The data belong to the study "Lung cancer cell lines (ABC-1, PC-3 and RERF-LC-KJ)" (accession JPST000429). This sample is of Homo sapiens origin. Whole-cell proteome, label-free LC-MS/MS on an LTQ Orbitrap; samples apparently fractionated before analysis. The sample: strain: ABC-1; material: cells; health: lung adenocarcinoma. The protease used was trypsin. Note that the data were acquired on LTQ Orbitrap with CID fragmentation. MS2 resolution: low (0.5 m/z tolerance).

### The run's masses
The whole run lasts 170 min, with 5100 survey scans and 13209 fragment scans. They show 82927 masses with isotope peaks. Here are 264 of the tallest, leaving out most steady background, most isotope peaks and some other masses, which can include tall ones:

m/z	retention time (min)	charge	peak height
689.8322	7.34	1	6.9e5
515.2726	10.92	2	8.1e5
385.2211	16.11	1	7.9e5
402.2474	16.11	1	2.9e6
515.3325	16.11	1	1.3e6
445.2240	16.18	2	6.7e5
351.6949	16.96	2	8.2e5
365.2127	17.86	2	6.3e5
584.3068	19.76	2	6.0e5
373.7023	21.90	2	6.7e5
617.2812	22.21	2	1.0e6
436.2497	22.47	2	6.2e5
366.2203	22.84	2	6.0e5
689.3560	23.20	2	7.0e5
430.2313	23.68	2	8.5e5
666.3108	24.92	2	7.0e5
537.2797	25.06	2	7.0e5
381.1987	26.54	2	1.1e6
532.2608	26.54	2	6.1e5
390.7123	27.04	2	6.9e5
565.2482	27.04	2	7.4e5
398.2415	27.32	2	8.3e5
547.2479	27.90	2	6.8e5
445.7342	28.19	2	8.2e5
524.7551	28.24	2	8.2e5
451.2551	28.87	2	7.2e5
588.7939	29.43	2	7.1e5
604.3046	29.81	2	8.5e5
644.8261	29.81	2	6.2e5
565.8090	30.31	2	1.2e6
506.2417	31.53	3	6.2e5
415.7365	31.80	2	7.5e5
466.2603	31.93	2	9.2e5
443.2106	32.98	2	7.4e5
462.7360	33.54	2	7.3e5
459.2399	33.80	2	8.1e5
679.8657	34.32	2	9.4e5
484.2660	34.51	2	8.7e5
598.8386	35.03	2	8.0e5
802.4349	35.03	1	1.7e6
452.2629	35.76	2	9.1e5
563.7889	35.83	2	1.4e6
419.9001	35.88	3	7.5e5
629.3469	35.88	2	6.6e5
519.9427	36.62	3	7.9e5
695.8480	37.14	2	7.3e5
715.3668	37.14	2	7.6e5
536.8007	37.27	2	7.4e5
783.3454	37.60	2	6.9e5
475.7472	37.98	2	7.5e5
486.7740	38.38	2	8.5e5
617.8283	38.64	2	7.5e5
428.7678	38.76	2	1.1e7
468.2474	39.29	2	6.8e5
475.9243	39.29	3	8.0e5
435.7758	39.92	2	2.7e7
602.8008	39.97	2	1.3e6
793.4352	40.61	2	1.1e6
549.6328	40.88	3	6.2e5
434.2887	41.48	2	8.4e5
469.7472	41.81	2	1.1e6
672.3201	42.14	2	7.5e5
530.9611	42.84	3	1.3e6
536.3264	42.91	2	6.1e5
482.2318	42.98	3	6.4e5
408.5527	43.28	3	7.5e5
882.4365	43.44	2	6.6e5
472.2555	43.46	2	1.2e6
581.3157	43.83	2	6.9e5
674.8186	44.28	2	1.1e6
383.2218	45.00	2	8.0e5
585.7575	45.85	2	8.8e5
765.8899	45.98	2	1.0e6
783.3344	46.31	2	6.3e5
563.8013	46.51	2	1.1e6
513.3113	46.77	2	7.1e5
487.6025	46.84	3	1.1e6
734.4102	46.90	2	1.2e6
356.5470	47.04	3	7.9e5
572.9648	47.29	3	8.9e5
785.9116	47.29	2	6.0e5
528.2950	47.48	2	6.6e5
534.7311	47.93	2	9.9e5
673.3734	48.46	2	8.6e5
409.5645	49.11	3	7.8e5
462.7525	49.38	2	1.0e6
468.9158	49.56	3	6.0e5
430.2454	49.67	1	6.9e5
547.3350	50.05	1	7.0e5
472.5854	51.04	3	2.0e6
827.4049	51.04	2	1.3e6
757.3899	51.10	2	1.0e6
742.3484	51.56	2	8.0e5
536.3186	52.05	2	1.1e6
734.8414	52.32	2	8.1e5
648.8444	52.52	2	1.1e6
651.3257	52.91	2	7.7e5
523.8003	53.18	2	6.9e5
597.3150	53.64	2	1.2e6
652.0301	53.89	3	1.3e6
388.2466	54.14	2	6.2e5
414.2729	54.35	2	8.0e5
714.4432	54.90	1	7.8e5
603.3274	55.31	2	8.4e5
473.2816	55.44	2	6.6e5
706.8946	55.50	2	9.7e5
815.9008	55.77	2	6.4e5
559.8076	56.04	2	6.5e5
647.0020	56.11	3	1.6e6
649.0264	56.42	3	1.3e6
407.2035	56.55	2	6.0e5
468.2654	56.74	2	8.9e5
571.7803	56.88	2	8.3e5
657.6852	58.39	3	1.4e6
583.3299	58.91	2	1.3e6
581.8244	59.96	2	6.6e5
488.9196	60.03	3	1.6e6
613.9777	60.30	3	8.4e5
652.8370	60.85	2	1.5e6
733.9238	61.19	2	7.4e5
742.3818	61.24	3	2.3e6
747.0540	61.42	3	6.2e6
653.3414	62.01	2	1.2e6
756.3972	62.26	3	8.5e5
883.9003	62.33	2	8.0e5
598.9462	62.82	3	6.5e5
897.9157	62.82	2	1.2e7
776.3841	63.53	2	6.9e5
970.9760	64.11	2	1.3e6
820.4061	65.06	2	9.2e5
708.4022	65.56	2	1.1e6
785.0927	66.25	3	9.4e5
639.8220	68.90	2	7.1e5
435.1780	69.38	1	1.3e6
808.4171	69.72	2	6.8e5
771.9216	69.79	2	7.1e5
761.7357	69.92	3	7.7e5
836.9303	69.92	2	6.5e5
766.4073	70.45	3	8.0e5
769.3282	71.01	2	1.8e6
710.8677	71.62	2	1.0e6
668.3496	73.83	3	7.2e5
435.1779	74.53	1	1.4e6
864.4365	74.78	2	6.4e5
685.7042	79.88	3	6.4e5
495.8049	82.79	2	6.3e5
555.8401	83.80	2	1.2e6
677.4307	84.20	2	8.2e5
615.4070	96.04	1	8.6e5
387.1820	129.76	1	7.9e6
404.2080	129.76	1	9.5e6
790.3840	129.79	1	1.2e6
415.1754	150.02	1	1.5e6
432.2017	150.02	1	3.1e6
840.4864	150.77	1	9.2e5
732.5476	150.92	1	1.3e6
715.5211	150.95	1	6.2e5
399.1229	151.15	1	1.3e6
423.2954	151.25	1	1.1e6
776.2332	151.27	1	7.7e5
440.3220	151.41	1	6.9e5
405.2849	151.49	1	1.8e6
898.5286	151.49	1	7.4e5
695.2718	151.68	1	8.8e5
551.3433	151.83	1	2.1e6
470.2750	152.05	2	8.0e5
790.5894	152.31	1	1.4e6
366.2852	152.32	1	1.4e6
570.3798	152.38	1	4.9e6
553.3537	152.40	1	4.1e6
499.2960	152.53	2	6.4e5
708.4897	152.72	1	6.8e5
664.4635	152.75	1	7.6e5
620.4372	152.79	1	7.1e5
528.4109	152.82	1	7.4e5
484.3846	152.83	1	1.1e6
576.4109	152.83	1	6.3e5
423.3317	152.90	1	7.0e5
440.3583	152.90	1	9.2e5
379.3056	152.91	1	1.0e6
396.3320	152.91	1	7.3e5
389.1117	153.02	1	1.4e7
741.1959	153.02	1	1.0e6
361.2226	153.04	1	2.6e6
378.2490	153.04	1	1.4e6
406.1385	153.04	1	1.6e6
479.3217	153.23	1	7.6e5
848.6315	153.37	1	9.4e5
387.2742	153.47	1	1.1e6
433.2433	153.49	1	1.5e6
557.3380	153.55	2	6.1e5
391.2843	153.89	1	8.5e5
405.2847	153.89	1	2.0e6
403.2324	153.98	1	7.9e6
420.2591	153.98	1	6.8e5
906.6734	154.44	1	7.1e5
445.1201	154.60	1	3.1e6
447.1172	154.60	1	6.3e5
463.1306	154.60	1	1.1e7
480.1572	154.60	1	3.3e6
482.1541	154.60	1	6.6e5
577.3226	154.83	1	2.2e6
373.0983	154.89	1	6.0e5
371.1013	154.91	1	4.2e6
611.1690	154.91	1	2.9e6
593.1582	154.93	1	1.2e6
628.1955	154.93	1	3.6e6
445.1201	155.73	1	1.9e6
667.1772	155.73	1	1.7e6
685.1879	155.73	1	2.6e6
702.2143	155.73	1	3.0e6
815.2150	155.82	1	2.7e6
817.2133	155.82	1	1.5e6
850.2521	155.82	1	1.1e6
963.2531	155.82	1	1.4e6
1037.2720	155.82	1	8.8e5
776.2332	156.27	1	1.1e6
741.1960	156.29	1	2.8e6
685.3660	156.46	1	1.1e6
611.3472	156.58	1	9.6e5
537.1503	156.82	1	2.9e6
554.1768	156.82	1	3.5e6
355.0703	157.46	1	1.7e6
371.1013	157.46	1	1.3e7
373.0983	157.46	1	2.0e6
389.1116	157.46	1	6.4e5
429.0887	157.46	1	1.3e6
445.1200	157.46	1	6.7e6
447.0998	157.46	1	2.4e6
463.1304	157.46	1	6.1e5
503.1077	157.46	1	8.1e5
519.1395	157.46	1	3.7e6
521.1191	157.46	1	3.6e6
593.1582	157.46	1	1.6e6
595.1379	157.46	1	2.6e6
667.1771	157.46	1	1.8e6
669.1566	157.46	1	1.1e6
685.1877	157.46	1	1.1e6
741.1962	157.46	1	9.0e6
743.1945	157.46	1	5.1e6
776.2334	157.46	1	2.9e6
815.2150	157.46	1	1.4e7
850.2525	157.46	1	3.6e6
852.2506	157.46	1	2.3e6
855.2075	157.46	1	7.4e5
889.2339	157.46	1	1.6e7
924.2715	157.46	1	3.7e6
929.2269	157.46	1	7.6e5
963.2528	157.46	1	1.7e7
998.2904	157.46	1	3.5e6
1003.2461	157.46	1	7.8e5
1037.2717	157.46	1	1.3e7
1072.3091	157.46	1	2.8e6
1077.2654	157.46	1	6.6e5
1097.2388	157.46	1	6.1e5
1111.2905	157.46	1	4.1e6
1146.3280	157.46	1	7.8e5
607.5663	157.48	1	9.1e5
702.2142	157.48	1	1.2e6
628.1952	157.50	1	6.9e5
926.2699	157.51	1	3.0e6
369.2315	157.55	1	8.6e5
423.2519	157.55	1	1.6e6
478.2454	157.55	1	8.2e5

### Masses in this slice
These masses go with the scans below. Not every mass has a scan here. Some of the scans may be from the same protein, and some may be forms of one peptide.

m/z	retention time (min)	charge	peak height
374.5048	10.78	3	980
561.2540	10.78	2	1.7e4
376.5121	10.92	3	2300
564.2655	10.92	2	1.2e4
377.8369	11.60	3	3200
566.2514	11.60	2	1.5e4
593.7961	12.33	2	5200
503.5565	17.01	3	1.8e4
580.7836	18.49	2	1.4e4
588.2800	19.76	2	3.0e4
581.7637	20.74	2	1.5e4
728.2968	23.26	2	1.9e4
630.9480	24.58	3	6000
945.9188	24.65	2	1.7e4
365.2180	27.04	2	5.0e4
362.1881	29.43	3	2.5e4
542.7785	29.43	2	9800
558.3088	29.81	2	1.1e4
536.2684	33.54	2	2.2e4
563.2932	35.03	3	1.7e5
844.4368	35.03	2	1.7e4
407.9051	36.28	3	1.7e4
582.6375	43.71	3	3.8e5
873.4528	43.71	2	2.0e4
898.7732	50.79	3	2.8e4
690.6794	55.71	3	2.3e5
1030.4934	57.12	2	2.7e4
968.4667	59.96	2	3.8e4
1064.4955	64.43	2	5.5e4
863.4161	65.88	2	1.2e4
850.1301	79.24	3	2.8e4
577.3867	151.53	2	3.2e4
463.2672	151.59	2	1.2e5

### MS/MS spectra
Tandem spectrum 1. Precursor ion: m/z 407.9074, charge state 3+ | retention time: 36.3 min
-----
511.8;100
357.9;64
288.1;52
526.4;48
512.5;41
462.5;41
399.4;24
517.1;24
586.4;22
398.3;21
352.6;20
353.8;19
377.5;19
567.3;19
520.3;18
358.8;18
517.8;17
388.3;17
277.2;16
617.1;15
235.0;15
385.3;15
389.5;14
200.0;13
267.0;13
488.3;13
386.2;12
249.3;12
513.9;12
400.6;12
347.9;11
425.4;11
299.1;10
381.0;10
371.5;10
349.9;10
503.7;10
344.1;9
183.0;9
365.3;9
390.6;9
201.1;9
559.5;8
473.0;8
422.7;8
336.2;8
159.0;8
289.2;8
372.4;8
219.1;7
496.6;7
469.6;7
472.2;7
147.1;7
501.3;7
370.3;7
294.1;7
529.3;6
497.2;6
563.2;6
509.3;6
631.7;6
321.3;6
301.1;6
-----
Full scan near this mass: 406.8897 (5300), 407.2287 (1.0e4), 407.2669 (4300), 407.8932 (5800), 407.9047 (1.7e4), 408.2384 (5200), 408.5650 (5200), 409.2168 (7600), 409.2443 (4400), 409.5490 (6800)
Candidate: AQVLGHVEQLK, tentative, 50%
Protein: Pleckstrin homology-like domain family B member 1 (PHLDB1, Q86UU1), if the peptide is right
Ion assignments: 147.1 (y1); 200.0 (b2); 235.0 (b5 2+); 299.1 (b3); 377.5 (y6 2+); 388.3 (y3); 462.5 (y8 2+); 511.8 (y9 2+); 517.1 (y4)

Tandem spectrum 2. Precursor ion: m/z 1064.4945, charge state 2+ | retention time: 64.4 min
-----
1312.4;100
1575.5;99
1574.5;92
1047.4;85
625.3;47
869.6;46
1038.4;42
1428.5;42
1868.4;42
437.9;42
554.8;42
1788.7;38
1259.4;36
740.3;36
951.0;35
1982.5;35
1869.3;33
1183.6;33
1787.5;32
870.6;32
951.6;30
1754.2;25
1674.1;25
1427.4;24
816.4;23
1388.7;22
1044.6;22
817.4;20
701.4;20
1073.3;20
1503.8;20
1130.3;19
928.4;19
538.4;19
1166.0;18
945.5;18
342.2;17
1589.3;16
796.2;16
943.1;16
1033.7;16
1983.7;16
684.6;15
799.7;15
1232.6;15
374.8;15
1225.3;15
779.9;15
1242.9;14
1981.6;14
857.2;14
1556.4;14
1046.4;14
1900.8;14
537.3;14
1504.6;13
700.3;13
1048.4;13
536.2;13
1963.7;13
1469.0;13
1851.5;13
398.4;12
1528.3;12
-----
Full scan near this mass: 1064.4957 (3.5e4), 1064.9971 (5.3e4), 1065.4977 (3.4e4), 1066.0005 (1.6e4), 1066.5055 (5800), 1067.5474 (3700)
Candidate: VQLNVFDEQGEEDSYDLK, confident, 99%
Protein: Protein diaphanous homolog 1 (DIAPH1, O60610)
Ion assignments: 536.2 (b5-H2O); 537.3 (b5-NH3); 538.4 (y4); 625.3 (y5); 701.4 (b6); 740.3 (y6); 816.4 (b7); 869.6 (y7); 870.6 (y7 iso1); 928.4 (b8-NH3); 945.5 (b8); 951.0 (y16 2+); 1073.3 (b9); 1130.3 (b10); 1183.6 (y10); 1259.4 (b11); 1312.4 (y11); 1388.7 (b12); 1427.4 (y12); 1503.8 (b13); 1574.5 (y13); 1575.5 (y13 iso1); 1787.5 (y15); 1900.8 (y16); 1963.7 (b17-H2O); 1981.6 (b17)

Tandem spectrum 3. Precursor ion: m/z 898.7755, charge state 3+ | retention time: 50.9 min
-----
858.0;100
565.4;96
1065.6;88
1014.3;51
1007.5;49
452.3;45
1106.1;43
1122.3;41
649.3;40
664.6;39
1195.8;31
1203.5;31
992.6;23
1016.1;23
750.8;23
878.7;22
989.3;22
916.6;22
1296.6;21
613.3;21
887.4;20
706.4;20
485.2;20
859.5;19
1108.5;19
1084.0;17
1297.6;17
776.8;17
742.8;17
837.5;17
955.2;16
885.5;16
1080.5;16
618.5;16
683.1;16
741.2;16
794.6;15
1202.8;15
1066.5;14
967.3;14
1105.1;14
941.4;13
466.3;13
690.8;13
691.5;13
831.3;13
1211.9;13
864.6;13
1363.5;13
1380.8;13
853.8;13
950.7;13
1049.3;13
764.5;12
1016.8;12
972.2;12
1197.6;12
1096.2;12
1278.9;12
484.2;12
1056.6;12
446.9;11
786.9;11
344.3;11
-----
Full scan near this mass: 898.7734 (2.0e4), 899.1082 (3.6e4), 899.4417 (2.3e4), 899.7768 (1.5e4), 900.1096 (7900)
Candidate: ERPTPSLNNNC[+71.0371]TTSEDSLVLYNR, fairly confident, 90%
Protein: Bifunctional glutamate/proline--tRNA ligase (EPRS1, P07814)
Ion assignments: 452.3 (y3); 466.3 (b4-H2O); 484.2 (b4); 565.4 (y4); 649.3 (y11 2+ or b11 2+); 664.6 (y5); 750.8 (b13 2+); 764.5 (b7-NH3); 864.6 (y7); 950.7 (b17-H2O 2+); 992.6 (b9-NH3); 1014.3 (y17 2+); 1016.1 (b18 2+); 1056.6 (b19-H2O 2+); 1065.6 (b19 2+); 1106.1 (y19 2+); 1108.5 (y9); 1122.3 (b20 2+); 1195.8 (y10); 1203.5 (b21 2+); 1296.6 (y11)

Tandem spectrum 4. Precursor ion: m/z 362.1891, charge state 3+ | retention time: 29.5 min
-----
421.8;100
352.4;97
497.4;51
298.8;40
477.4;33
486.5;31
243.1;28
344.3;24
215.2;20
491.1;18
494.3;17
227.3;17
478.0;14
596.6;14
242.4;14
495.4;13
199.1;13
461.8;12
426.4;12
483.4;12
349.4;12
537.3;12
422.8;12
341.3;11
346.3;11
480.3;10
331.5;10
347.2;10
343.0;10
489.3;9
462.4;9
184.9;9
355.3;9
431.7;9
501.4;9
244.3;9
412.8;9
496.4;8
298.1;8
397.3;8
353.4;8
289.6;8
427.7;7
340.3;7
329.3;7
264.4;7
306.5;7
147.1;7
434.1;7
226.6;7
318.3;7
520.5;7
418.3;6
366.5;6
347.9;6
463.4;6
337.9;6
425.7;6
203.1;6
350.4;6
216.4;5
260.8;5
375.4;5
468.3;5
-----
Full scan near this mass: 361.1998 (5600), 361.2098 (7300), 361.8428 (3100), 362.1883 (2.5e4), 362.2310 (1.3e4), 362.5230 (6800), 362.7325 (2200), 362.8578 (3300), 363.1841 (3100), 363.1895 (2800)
Candidate: LEMDAQHIK, confident, 98%
Protein: GRIP and coiled-coil domain-containing protein 2 (GCC2, Q8IWJ2)
Ion assignments: 147.1 (y1); 215.2 (a2); 243.1 (b2); 298.8 (y5 2+); 397.3 (y3); 421.8 (y7 2+); 486.5 (y8 2+); 489.3 (b4)

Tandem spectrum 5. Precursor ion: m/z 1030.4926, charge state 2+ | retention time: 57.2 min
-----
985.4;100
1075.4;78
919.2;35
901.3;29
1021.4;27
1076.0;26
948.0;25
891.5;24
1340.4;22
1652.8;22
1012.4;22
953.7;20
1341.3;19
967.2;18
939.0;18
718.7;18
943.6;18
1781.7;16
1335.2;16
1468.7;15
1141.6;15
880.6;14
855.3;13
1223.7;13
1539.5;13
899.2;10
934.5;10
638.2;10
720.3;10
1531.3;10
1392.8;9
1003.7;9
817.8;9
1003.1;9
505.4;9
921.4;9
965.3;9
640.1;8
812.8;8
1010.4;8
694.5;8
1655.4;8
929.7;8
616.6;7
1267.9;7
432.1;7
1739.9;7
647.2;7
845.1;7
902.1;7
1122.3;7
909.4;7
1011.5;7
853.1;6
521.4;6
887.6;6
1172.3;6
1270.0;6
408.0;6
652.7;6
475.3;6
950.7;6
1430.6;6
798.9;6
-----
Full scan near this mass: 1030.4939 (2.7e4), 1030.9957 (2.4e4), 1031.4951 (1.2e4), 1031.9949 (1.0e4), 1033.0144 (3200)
Candidate: EIEMASEERPPAQALEIM[Oxidation], confident, 99%
Protein: Microtubule-associated protein 4 (MAP4, P27816)
Ion assignments: 408.0 (y3); 475.3 (a4); 521.4 (y4); 720.3 (y6); 845.1 (y15 2+); 891.5 (b16 2+ or a8); 901.3 (b8-H2O); 909.4 (y16 2+); 919.2 (b8); 948.0 (b17 2+); 985.4 (y9); 1021.4 (precursor-H2O 2+); 1075.4 (b9); 1141.6 (y10); 1172.3 (b10); 1340.4 (b12); 1341.3 (b12 iso1); 1468.7 (b13 or y13-H2O); 1539.5 (b14); 1652.8 (b15); 1781.7 (b16)

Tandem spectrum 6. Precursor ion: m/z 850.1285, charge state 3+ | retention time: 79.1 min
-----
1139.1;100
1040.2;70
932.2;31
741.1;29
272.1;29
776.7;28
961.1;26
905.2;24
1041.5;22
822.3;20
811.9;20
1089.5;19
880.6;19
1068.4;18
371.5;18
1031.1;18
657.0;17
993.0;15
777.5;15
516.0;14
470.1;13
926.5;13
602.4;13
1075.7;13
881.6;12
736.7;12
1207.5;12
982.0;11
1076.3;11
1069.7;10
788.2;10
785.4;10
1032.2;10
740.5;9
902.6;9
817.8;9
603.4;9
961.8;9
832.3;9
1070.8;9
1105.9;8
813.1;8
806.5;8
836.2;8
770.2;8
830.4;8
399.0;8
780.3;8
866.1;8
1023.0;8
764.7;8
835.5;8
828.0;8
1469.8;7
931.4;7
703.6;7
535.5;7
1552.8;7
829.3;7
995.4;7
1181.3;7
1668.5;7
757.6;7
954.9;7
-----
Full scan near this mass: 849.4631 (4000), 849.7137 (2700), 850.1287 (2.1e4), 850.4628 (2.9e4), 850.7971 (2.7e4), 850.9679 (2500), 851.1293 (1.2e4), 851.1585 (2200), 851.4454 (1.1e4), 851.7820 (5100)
Candidate: AAEVVASAMRPGPESPSTRRLLPR, leaning, 80%
Protein: Isoform 2 of AP-4 complex accessory subunit Tepsin (TEPSIN, Q96N21-2), if the peptide is right
Ion assignments: 272.1 (y2 or b3); 470.1 (b5); 830.4 (b9); 961.1 (y17 2+); 995.4 (y18-H2O 2+); 1031.1 (y19-H2O 2+); 1040.2 (y19 2+); 1089.5 (y20 2+); 1139.1 (y21 2+ or b22 2+)

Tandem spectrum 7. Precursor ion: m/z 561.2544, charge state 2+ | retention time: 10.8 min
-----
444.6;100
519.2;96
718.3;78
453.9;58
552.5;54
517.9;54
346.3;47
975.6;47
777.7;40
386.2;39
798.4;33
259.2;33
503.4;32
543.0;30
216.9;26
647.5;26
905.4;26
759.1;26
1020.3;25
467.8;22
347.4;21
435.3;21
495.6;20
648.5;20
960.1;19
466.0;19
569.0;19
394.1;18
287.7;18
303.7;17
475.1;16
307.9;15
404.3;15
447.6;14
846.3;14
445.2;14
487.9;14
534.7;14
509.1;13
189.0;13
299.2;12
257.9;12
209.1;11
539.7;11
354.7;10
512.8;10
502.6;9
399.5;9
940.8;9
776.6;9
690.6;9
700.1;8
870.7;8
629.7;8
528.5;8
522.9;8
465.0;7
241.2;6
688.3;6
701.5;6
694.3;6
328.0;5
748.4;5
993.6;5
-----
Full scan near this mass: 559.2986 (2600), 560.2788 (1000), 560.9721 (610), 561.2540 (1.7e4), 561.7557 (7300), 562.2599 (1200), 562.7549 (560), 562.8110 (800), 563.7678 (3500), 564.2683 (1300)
Candidate: SEEEKDQEK, confident, 99%
Protein: STE20-like serine/threonine-protein kinase (SLK, Q9H2G2)
Ion assignments: 189.0 (a2); 216.9 (b2); 328.0 (b3-H2O); 346.3 (b3); 404.3 (y3); 475.1 (b4); 517.9 (y8 2+); 519.2 (y4); 552.5 (precursor-H2O 2+); 647.5 (y5); 718.3 (b6); 776.6 (y6); 846.3 (b7); 905.4 (y7); 975.6 (b8)

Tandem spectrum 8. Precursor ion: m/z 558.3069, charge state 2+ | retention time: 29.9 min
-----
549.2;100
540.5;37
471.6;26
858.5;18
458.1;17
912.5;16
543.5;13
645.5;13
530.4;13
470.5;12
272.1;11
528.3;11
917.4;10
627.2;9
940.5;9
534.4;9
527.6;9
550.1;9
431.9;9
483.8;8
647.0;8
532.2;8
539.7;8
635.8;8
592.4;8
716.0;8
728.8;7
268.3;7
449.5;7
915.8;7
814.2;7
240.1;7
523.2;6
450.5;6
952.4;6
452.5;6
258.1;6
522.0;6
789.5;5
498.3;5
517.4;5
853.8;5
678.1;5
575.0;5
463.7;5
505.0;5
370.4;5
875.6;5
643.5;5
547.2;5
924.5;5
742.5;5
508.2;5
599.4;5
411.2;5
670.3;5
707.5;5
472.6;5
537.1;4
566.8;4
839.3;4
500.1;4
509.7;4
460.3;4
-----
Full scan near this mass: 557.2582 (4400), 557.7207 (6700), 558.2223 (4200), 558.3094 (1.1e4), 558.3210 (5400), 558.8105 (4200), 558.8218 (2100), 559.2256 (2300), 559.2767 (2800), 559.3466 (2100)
Candidate: SLASSAQPGLGK, confident, 99%
Protein: Centrosomal protein of 170 kDa protein B (CEP170B, Q9Y4F5)
Ion assignments: 272.1 (b3); 471.6 (y5); 472.6 (y5 iso1); 517.4 (b6); 549.2 (precursor-H2O 2+); 599.4 (y6); 645.5 (b7); 742.5 (b8); 912.5 (b10)

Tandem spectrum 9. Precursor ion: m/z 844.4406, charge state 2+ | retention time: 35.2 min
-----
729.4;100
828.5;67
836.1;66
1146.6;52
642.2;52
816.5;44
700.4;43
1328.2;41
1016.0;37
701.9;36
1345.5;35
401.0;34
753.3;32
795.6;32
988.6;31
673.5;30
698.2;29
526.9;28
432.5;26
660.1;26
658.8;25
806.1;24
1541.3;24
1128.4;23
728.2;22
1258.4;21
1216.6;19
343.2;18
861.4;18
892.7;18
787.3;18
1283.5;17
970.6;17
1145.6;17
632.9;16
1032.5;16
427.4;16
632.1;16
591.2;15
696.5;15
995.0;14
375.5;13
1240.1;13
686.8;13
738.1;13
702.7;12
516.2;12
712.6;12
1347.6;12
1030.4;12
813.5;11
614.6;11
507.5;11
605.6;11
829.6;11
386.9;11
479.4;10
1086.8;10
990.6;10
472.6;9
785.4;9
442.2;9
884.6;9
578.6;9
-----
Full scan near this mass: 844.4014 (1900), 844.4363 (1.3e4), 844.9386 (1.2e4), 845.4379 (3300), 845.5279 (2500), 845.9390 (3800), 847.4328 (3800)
Candidate: LTQSLDSDKPMEPVK, confident, 99%
Protein: Ras-associated and pleckstrin homology domains-containing protein 1 (RAPH1, Q70E73)
Ion assignments: 343.2 (y3 or b3); 472.6 (y8 2+ or y4); 673.5 (y12 2+ or b12 2+); 700.4 (y6); 828.5 (y7); 829.6 (y7 iso1); 970.6 (b9-H2O); 988.6 (b9); 1030.4 (y9); 1145.6 (y10); 1216.6 (b11); 1258.4 (y11); 1345.5 (y12 or b12)

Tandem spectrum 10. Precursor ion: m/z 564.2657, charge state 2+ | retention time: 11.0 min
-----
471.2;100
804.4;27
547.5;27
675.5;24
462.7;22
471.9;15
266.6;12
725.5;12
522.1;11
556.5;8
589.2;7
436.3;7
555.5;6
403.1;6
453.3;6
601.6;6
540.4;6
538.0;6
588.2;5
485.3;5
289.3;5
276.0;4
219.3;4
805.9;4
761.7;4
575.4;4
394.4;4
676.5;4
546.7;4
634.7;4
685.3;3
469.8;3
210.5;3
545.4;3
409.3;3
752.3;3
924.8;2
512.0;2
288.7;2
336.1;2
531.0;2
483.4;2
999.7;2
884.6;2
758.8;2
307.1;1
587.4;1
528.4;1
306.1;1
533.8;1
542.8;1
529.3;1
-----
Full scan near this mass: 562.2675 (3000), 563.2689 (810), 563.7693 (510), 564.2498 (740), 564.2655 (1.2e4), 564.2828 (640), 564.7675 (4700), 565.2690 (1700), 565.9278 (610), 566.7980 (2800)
Candidate: SVHESGQNNR, confident, 99%
Protein: Neurabin-1 (PPP1R9A, Q9ULJ8)
Ion assignments: 289.3 (y2); 453.3 (b4); 471.2 (y8 2+); 540.4 (b5); 555.5 (precursor-H2O 2+); 675.5 (y6); 676.5 (y6 iso1); 725.5 (b7); 804.4 (y7)

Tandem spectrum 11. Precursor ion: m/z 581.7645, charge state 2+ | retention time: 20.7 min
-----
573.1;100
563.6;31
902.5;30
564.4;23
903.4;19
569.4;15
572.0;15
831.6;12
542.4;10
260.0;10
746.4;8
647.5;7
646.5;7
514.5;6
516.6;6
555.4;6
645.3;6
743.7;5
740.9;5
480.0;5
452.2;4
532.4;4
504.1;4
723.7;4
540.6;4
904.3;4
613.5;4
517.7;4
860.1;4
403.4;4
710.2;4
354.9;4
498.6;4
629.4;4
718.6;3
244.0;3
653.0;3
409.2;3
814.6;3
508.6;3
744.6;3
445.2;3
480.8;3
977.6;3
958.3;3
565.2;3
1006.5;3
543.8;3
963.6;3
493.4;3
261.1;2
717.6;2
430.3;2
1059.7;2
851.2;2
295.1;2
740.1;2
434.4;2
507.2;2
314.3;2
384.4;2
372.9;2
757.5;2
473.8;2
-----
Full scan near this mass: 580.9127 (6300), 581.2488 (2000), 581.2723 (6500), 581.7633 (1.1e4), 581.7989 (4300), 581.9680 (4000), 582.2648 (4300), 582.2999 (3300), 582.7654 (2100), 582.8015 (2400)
Candidate: MQANADQ[Deamidated]VER, fairly confident, 90%
Protein: Envoplakin (EVPL, Q92817)
Ion assignments: 260.0 (b2); 314.3 (b3-NH3); 403.4 (y3); 445.2 (b4); 532.4 (y4); 573.1 (precursor-H2O 2+); 629.4 (y5-H2O); 647.5 (y5); 718.6 (y6); 814.6 (y7-H2O); 831.6 (a8)

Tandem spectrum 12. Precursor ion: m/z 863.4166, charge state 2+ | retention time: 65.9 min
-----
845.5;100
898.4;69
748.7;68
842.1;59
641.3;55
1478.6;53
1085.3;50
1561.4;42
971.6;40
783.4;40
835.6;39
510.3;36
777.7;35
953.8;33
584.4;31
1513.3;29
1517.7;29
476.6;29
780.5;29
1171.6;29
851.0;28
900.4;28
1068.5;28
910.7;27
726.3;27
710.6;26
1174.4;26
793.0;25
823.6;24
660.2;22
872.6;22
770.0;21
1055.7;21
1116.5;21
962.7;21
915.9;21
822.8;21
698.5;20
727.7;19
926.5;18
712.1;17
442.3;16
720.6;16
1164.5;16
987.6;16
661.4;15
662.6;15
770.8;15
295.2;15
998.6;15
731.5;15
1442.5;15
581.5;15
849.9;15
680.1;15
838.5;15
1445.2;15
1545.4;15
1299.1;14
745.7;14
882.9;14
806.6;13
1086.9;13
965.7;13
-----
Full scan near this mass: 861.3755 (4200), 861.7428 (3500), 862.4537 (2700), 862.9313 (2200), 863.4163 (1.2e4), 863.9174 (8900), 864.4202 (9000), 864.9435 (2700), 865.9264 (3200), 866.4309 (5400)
Candidate: LVAEDLSQDC[+71.0371]FWTK, fairly confident, 90%
Protein: Protein diaphanous homolog 1 (DIAPH1, O60610)
Ion assignments: 510.3 (b5-H2O); 641.3 (b6); 838.5 (b8-H2O); 971.6 (b9); 998.6 (y7); 1085.3 (y8); 1442.5 (y11); 1478.6 (b12)

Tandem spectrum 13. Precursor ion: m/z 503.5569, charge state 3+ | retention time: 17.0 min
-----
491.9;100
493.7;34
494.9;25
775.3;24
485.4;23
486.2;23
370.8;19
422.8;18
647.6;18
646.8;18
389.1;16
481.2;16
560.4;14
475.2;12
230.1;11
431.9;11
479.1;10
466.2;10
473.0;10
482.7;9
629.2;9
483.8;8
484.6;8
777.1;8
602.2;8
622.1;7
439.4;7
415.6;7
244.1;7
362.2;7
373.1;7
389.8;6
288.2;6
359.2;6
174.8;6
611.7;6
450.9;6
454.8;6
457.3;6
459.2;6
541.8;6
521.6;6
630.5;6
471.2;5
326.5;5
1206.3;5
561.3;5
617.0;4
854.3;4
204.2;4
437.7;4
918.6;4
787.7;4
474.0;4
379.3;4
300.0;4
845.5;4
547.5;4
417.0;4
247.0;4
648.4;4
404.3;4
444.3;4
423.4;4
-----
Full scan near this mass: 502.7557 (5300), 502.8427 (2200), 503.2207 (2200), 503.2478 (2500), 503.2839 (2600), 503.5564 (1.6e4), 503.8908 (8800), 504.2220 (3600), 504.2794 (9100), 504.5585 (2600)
Candidate: SHS[Phospho]PSASQSGSQLR, tentative, 45%; else S[Phospho]HSPSASQSGSQLR, doubtful, 35%; else SHSPS[Phospho]ASQSGSQLR, doubtful, 10%; else SHSPSAS[Phospho]QSGSQLR, doubtful, 5%
Protein: LIM domain only protein 7 (LMO7, Q8WWI1)
Ion assignments (first sequence): 288.2 (y2); 422.8 (b8-H2O 2+ or y8-H2O 2+); 431.9 (b8 2+ or y8 2+); 454.8 (b10-H3PO4 2+); 466.2 (b9-H2O 2+); 475.2 (b9 2+); 485.4 (y4-H2O); 547.5 (b11 2+); 560.4 (y5); 561.3 (y5 iso1); 629.2 (b6-H2O); 647.6 (y6); 648.4 (y6 iso1); 775.3 (y7)

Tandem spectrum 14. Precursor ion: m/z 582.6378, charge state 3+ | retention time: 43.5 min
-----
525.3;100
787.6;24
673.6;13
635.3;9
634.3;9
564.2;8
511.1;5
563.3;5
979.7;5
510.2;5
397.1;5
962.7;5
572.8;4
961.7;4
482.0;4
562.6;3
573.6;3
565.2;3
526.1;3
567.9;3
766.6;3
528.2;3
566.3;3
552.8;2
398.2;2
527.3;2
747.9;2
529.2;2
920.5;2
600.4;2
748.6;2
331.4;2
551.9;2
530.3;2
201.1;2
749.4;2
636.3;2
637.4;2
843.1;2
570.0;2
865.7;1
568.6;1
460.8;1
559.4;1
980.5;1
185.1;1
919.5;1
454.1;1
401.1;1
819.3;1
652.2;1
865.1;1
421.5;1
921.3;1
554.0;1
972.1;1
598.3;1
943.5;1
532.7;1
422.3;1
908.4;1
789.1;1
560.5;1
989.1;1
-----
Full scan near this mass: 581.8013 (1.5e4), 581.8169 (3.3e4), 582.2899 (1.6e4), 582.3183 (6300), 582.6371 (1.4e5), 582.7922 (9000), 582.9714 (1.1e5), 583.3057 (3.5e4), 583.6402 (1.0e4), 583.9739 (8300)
Candidate: [Acetyl]-MVQAGAEKDAQSISLR, fairly confident, 90%
Protein: Isoform 4 of Poly(ADP-ribose) glycohydrolase (PARG, Q86W56-4)
Ion assignments: 525.3 (y15 3+); 673.6 (y13 2+)

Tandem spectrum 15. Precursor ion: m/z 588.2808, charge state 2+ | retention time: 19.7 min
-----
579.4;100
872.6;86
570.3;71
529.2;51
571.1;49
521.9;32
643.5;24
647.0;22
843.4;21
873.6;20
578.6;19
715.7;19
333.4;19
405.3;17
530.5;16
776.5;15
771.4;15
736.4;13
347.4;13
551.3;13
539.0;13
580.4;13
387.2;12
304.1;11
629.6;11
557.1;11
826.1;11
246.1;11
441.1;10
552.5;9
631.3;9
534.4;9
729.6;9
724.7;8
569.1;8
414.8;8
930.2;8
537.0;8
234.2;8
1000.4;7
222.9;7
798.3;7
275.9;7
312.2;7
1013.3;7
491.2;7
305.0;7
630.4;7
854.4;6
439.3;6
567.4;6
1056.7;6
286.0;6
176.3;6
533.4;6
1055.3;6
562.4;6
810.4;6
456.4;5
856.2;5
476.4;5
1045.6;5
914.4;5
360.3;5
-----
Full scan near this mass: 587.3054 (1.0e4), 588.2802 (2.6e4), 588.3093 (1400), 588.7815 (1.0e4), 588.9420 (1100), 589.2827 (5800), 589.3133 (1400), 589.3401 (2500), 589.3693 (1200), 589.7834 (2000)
Candidate: C[+71.0371]ETQNPVSAR, fairly confident, 90%
Protein: Cell adhesion molecule CEACAM5 (CEACAM5, P06731)
Ion assignments: 246.1 (y2); 286.0 (b2-H2O); 304.1 (b2); 333.4 (y3); 387.2 (b3-H2O); 405.3 (b3); 529.2 (y5); 579.4 (precursor-H2O 2+); 643.5 (y6); 647.0 (b5); 771.4 (y7); 843.4 (b7); 854.4 (y8-H2O); 872.6 (y8); 873.6 (y8 iso1); 930.2 (b8)

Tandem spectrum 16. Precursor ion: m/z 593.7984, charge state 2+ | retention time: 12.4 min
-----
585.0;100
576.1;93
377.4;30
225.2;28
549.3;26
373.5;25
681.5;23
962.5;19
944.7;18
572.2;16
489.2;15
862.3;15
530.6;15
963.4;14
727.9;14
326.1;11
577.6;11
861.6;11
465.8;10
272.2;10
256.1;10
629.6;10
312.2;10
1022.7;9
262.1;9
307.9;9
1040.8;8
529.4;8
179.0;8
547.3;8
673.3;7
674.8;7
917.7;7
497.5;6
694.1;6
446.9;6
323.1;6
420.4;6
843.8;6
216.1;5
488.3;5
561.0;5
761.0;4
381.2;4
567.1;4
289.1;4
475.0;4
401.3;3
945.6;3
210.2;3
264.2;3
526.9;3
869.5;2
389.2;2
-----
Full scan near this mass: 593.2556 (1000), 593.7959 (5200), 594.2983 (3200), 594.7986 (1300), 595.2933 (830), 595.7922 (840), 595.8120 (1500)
Candidate: SHTSTATQTPR, confident, 99%
Protein: Centrosomal protein of 170 kDa protein B (CEP170B, Q9Y4F5)
Ion assignments: 225.2 (b2); 272.2 (y2); 326.1 (b3); 373.5 (y3); 585.0 (precursor-H2O 2+); 673.3 (y6); 861.6 (y8); 962.5 (y9); 963.4 (y9 iso1)

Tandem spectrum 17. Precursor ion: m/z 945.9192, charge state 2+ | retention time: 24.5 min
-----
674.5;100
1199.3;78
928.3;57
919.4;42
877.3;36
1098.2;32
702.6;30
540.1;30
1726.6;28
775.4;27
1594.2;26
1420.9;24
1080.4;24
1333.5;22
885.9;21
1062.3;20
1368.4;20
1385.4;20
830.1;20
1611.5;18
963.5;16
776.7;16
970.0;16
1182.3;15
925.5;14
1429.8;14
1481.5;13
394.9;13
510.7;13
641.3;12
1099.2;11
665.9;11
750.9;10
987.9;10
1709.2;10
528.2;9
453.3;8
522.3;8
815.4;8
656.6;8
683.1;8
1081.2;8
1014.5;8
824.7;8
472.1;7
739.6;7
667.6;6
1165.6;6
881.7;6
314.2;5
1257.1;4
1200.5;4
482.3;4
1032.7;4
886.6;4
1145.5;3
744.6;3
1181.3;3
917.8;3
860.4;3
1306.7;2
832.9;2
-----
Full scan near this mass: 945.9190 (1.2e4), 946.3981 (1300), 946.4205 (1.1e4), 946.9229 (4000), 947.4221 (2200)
Candidate: EPEDSTSNQQTPDSIDK, confident, 99%
Protein: Neurabin-1 (PPP1R9A, Q9ULJ8)
Ion assignments: 453.3 (b4-H2O); 540.1 (b5-H2O); 641.3 (b6-H2O); 656.6 (y6-H2O); 667.6 (y12 2+); 674.5 (y6); 775.4 (y7); 832.9 (y15 2+); 860.4 (b8); 881.7 (y16 2+); 886.6 (y8-NH3); 1014.5 (y9-NH3); 1145.5 (y10); 1200.5 (b11-NH3); 1333.5 (y12); 1420.9 (y13); 1429.8 (b13); 1726.6 (b16-H2O)

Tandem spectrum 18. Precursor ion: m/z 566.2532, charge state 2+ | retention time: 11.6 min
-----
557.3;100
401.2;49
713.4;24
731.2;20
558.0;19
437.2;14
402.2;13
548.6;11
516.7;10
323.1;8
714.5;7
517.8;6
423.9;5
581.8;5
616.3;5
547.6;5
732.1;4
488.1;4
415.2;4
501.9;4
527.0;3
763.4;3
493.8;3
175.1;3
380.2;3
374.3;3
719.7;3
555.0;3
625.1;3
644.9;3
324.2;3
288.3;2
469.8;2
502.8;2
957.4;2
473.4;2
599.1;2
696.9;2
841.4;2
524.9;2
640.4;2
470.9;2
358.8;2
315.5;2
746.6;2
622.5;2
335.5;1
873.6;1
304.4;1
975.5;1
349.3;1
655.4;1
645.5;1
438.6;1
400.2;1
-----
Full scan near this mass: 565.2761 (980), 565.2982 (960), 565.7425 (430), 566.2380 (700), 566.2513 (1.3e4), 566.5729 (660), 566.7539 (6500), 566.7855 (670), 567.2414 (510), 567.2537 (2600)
Candidate: EENDKDPER, confident, 99%
Protein: Eukaryotic translation initiation factor 3 subunit A (EIF3A, Q14152)
Ion assignments: 175.1 (y1); 380.2 (y6 2+); 401.2 (y3); 402.2 (y3 iso1); 437.2 (y7 2+); 488.1 (b4); 501.9 (y8 2+); 557.3 (precursor-H2O 2+); 558.0 (precursor-NH3 2+); 616.3 (b5); 713.4 (b6-H2O); 714.5 (b6-H2O iso1); 731.2 (b6); 732.1 (b6 iso1); 957.4 (b8)

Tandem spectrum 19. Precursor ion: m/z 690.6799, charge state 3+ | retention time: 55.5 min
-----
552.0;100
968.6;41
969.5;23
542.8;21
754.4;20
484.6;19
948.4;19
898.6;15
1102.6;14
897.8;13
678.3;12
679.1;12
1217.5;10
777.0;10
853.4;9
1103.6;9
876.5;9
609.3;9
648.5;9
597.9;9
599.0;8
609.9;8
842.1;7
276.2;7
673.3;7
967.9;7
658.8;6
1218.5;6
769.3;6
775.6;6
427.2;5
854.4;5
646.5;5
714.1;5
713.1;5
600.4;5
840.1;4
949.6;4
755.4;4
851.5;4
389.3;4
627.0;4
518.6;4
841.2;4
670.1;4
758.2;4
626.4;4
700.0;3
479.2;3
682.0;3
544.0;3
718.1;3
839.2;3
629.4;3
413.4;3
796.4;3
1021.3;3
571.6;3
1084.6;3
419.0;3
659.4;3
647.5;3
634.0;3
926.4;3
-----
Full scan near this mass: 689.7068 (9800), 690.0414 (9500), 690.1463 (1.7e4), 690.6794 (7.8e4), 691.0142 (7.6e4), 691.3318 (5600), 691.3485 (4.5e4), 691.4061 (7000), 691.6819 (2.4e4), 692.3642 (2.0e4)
Candidate: VHEIFQVDPETEQEITR, confident, 99%
Protein: Envoplakin (EVPL, Q92817)
Ion assignments: 276.2 (y2); 389.3 (y3); 427.2 (b7 2+); 479.2 (b4); 484.6 (b8 2+); 542.8 (y9-H2O 2+); 552.0 (y9 2+); 597.9 (b10 2+); 609.3 (y10 2+); 626.4 (b5); 629.4 (y5-NH3); 646.5 (y5); 648.5 (b11 2+); 658.8 (y11 2+); 754.4 (b6); 755.4 (b6 iso1); 777.0 (b13 2+); 796.4 (y13 2+); 853.4 (b7); 854.4 (b7 iso1); 876.5 (y7); 897.8 (b15 2+); 948.4 (b16 2+); 968.6 (b8); 969.5 (b8 iso1); 1102.6 (y9); 1103.6 (y9 iso1); 1217.5 (y10); 1218.5 (y10 iso1)

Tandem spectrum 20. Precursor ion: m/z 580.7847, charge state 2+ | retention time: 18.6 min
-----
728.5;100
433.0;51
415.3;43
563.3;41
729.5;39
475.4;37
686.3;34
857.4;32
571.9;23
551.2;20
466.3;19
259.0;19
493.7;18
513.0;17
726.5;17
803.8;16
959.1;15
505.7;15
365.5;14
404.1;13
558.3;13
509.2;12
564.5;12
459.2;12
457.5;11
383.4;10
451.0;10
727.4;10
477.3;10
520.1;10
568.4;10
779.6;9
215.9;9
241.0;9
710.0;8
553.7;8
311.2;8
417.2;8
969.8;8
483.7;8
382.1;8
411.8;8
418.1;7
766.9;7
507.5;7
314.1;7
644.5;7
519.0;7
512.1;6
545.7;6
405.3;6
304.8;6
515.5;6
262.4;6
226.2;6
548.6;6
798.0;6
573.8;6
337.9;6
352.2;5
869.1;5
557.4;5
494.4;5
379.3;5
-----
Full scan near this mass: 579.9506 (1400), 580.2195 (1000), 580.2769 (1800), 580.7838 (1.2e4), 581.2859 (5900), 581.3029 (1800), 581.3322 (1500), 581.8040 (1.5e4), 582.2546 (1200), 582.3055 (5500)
Candidate: SSEEPGVATQR, confident, 99%
Protein: Pleckstrin homology-like domain family B member 1 (PHLDB1, Q86UU1)
Ion assignments: 404.1 (y3); 415.3 (b4-H2O); 433.0 (b4); 475.4 (y4); 493.7 (y9 2+); 512.1 (b5-H2O); 557.4 (y5-NH3); 571.9 (precursor-H2O 2+); 686.3 (b7); 728.5 (y7); 729.5 (y7 iso1); 857.4 (y8)

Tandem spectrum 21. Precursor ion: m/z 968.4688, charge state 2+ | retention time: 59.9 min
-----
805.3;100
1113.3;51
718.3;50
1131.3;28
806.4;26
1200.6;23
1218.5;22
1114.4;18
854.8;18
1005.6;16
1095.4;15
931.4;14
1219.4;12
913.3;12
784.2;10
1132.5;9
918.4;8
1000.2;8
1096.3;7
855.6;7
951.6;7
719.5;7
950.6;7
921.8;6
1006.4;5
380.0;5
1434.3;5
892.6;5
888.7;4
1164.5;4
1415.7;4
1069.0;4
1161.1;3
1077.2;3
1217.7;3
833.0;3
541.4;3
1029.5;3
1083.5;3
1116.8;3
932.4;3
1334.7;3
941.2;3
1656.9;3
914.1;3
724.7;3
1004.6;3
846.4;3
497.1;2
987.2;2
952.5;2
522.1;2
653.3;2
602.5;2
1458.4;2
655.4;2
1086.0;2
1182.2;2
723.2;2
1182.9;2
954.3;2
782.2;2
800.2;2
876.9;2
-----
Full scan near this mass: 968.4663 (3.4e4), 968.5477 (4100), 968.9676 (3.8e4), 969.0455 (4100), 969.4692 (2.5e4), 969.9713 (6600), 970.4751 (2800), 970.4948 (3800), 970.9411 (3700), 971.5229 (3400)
Candidate: SSAASVVSEISLSPDTDDR, fairly confident, 90%
Protein: Golgin subfamily A member 3 (GOLGA3, Q08378)
Ion assignments: 718.3 (y6); 719.5 (y6 iso1); 805.3 (y7); 806.4 (y7 iso1); 913.3 (b10-H2O); 918.4 (y8); 931.4 (b10); 932.4 (b10 iso1); 1005.6 (y9); 1006.4 (y9 iso1); 1113.3 (b12-H2O); 1114.4 (b12-H2O iso1); 1131.3 (b12); 1200.6 (b13-H2O); 1218.5 (b13); 1219.4 (b13 iso1); 1334.7 (y12); 1415.7 (y13-H2O)

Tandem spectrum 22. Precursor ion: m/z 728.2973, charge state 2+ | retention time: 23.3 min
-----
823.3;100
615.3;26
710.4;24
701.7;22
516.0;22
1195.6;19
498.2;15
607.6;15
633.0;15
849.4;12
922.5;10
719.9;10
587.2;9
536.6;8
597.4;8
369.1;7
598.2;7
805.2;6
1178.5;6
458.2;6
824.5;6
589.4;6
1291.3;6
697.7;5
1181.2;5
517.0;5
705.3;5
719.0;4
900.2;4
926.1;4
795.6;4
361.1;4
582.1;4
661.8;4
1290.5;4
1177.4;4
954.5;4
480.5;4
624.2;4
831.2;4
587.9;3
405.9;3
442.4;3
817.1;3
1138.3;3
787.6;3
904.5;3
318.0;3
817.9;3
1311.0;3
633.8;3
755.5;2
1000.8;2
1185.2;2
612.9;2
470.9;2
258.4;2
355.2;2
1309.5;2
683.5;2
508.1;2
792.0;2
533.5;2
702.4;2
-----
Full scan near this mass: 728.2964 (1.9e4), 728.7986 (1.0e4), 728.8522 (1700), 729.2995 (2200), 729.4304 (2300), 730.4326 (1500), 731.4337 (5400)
Candidate: EMGSEVSEDSEEK, confident, 99%
Protein: GRIP and coiled-coil domain-containing protein 2 (GCC2, Q8IWJ2)
Ion assignments: 615.3 (b6-H2O); 633.0 (b6); 702.4 (b7-H2O); 823.3 (y7); 849.4 (b8); 904.5 (y8-H2O); 922.5 (y8); 1178.5 (y11-NH3); 1195.6 (y11)

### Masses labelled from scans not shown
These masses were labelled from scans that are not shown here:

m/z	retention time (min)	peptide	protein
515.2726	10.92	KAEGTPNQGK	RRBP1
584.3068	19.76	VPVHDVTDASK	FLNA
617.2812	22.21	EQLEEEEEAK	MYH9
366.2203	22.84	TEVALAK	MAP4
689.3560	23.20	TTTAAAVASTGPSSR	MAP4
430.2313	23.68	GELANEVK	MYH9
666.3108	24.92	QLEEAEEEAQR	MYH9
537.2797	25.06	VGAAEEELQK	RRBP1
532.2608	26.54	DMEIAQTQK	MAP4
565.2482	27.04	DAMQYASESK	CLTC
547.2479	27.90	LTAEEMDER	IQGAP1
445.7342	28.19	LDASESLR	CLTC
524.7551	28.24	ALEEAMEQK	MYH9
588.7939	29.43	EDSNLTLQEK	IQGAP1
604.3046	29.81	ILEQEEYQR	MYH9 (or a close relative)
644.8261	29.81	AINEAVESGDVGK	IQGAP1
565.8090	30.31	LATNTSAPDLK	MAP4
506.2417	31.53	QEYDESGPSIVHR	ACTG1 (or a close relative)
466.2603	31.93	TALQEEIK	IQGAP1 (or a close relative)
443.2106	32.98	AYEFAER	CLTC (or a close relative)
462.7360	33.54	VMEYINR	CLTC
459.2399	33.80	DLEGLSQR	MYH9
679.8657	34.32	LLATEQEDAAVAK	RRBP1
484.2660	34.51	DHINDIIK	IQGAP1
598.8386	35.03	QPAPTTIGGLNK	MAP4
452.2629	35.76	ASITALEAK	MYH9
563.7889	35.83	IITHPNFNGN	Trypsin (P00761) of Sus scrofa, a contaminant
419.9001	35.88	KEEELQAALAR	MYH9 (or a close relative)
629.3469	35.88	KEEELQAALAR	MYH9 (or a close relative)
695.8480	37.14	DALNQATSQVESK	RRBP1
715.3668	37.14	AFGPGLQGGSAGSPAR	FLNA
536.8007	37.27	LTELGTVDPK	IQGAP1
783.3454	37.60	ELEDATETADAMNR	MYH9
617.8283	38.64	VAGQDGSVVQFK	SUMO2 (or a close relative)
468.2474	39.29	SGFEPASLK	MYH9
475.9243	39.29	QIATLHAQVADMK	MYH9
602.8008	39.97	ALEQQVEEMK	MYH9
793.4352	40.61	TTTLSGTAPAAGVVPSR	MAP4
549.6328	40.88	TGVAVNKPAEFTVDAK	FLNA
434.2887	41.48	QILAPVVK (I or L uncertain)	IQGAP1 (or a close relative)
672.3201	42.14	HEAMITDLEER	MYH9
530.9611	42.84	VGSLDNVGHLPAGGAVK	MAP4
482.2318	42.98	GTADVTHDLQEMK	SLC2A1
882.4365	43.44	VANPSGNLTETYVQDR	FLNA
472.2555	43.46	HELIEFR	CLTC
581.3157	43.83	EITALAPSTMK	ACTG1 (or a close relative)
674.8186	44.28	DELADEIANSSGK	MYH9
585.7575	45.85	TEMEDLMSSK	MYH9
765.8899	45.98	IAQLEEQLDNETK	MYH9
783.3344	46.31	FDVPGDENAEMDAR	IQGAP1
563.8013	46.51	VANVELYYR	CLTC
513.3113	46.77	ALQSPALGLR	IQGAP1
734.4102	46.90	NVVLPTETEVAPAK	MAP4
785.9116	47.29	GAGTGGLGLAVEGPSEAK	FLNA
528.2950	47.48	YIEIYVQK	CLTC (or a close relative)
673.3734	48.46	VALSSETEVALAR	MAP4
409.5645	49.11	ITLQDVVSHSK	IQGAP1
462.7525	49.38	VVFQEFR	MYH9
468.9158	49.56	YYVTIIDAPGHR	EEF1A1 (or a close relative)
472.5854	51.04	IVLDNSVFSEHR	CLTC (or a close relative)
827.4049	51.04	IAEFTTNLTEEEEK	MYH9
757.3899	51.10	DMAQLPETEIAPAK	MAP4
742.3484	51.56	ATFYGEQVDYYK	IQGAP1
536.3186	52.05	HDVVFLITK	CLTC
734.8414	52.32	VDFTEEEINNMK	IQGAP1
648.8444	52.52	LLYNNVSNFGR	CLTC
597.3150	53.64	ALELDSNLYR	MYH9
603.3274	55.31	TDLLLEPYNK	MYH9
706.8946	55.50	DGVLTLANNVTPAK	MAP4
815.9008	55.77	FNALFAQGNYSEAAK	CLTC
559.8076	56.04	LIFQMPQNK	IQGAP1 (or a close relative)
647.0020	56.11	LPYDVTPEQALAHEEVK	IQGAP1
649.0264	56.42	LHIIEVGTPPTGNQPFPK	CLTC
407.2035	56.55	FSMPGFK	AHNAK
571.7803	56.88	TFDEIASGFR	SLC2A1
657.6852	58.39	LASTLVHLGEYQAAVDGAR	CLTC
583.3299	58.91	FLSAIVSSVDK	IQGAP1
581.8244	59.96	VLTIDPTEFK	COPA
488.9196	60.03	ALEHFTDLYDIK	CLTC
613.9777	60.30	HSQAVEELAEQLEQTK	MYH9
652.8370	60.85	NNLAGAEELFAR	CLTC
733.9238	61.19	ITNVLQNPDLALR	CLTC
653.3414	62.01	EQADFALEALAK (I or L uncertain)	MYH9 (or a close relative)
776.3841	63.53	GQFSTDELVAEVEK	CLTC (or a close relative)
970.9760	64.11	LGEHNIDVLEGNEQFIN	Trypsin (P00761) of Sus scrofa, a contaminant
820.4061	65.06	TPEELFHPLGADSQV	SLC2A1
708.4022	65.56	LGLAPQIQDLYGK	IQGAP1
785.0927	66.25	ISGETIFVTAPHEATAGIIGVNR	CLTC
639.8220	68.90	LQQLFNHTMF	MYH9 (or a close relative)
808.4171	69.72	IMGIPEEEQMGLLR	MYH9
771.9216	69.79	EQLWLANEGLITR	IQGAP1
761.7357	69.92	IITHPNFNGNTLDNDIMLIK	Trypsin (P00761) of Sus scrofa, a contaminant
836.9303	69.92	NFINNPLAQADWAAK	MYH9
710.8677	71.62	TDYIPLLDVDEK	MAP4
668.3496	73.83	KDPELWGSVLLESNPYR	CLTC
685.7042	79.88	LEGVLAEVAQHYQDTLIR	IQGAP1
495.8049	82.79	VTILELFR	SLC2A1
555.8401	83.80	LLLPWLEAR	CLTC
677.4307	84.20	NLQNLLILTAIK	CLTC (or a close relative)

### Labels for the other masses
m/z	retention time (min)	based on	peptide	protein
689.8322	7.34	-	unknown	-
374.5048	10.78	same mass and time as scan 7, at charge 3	SEEEKDQEK	SLK
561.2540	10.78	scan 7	SEEEKDQEK	SLK
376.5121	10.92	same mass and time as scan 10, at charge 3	SVHESGQNNR	PPP1R9A
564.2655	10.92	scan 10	SVHESGQNNR	PPP1R9A
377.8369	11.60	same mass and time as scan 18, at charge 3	EENDKDPER	EIF3A
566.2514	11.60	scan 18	EENDKDPER	EIF3A
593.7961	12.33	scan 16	SHTSTATQTPR	CEP170B
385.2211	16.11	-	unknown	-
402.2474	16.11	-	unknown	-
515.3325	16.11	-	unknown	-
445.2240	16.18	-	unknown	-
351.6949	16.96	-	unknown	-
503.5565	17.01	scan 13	SHS[Phospho]PSASQSGSQLR (site uncertain)	LMO7
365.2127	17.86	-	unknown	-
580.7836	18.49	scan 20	SSEEPGVATQR	PHLDB1
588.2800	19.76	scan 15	C[+71.0371]ETQNPVSAR	CEACAM5
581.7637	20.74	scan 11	MQANADQ[Deamidated]VER	EVPL
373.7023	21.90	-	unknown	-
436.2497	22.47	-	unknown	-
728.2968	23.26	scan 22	EMGSEVSEDSEEK	GCC2
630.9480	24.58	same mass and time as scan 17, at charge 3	EPEDSTSNQQTPDSIDK	PPP1R9A
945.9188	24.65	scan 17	EPEDSTSNQQTPDSIDK	PPP1R9A
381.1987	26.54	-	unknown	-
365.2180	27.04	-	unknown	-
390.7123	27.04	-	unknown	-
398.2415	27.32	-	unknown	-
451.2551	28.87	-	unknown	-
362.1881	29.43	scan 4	LEMDAQHIK	GCC2
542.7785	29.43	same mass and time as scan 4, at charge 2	LEMDAQHIK	GCC2
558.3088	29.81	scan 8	SLASSAQPGLGK	CEP170B
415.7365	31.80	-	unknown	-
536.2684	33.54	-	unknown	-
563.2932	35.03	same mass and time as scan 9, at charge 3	LTQSLDSDKPMEPVK	RAPH1
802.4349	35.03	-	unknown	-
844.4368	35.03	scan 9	LTQSLDSDKPMEPVK	RAPH1
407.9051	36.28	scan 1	AQVLGHVEQLK (only a guess)	PHLDB1, if the peptide is right
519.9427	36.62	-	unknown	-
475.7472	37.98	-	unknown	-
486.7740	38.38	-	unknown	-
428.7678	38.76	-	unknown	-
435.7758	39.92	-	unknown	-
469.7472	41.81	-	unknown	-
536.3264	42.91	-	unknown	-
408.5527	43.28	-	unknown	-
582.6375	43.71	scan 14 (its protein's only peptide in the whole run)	[Acetyl]-MVQAGAEKDAQSISLR	PARG (rests on one peptide)
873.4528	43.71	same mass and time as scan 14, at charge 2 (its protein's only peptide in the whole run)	[Acetyl]-MVQAGAEKDAQSISLR	PARG (rests on one peptide)
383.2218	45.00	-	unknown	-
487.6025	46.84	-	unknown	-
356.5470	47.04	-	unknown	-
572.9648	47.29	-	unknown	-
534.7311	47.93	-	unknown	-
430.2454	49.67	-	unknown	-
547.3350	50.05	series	probably an ethoxylated polymer, in a series with steps of C2H4O	-
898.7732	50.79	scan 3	ERPTPSLNNNC[+71.0371]TTSEDSLVLYNR	EPRS1
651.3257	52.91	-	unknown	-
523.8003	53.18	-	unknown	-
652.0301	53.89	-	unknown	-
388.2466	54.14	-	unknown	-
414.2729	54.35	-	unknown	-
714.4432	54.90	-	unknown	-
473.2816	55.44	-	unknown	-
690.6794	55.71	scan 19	VHEIFQVDPETEQEITR	EVPL
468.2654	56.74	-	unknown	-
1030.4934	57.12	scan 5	EIEMASEERPPAQALEIM[Oxidation]	MAP4
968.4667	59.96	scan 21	SSAASVVSEISLSPDTDDR	GOLGA3
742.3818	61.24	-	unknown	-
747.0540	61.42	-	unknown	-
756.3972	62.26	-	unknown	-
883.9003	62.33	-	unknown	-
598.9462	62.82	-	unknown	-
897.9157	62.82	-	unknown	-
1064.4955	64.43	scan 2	VQLNVFDEQGEEDSYDLK	DIAPH1
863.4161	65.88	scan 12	LVAEDLSQDC[+71.0371]FWTK	DIAPH1
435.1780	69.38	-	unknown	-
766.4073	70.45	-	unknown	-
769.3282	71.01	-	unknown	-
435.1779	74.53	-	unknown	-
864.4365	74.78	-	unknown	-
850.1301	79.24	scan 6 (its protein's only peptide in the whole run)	AAEVVASAMRPGPESPSTRRLLPR (uncertain)	TEPSIN, if the peptide is right (rests on one peptide)
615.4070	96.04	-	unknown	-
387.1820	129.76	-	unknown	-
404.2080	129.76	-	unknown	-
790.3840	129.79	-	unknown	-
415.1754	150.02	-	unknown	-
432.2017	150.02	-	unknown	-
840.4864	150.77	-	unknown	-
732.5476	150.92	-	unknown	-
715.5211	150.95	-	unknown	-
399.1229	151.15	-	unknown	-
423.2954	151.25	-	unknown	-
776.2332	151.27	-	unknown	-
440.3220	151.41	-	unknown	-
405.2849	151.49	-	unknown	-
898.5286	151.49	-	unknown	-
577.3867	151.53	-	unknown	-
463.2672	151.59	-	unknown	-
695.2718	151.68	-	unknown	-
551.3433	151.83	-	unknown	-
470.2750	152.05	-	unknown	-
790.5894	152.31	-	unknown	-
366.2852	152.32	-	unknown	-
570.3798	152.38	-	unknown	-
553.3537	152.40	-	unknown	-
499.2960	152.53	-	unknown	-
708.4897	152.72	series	probably an ethoxylated polymer, in a series with steps of C2H4O	-
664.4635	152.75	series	probably an ethoxylated polymer, in a series with steps of C2H4O	-
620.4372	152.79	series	probably an ethoxylated polymer, in a series with steps of C2H4O	-
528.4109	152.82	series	probably an ethoxylated polymer, in a series with steps of C2H4O	-
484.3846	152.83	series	probably an ethoxylated polymer, in a series with steps of C2H4O	-
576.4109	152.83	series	probably an ethoxylated polymer, in a series with steps of C2H4O	-
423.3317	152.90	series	probably an ethoxylated polymer, in a series with steps of C2H4O	-
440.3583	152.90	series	probably an ethoxylated polymer, in a series with steps of C2H4O	-
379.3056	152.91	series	probably an ethoxylated polymer, in a series with steps of C2H4O	-
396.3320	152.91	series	probably an ethoxylated polymer, in a series with steps of C2H4O	-
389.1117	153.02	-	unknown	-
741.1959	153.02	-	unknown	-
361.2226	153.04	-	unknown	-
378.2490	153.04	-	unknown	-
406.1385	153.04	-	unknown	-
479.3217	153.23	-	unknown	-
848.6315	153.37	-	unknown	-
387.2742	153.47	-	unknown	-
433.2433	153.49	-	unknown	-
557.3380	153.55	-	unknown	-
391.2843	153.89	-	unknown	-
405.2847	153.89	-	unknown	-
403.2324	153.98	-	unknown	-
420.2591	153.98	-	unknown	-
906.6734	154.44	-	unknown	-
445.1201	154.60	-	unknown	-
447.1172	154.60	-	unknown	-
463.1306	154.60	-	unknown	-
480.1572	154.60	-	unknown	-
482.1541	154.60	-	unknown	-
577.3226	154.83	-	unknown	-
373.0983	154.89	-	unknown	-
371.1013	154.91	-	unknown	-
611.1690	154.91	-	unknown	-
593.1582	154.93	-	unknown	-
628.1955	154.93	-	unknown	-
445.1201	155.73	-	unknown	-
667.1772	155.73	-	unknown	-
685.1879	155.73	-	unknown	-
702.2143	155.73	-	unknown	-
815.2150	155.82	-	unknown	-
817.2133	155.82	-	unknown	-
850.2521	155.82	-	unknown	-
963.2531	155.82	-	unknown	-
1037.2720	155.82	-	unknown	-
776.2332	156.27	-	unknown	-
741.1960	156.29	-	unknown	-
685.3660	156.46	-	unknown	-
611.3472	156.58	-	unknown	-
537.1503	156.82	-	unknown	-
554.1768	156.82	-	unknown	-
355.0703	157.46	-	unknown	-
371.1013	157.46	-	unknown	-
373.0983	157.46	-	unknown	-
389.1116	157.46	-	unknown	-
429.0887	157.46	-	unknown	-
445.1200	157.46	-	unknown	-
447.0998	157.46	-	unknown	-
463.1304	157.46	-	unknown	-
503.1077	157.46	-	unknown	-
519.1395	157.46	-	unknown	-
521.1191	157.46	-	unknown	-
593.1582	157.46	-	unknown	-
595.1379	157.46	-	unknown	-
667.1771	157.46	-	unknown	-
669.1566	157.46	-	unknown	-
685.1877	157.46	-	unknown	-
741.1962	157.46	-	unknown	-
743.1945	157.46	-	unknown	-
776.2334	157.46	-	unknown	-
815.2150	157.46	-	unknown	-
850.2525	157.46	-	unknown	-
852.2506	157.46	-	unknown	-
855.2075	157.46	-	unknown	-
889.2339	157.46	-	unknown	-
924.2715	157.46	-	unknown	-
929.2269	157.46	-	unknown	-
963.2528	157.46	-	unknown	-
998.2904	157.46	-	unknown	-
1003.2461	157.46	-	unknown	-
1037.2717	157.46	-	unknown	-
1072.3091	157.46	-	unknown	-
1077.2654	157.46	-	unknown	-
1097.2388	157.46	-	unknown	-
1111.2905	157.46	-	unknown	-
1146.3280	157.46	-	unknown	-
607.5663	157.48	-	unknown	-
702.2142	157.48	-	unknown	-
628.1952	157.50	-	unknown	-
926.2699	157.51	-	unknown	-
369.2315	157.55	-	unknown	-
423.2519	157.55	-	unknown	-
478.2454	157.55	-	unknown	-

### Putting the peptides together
- Scans 2 and 12: 2 peptides of Protein diaphanous homolog 1 (DIAPH1, O60610). These scans cover residues 360-377 and 787-800 of its 1272 residues.
- Scans 4 and 22: 2 peptides of GRIP and coiled-coil domain-containing protein 2 (GCC2, Q8IWJ2). These scans cover residues 365-373 and 765-777 of its 1684 residues.
- Scans 8 and 16: 2 peptides of Centrosomal protein of 170 kDa protein B (CEP170B, Q9Y4F5). These scans cover residues 1277-1287 and 1527-1538 of its 1589 residues.
- Scans 10 and 17: 2 peptides of Neurabin-1 (PPP1R9A, Q9ULJ8). These scans cover residues 149-158 and 302-318 of its 1098 residues.
- Scans 11 and 19: 2 peptides of Envoplakin (EVPL, Q92817). These scans cover residues 46-55 and 1196-1212 of its 2033 residues.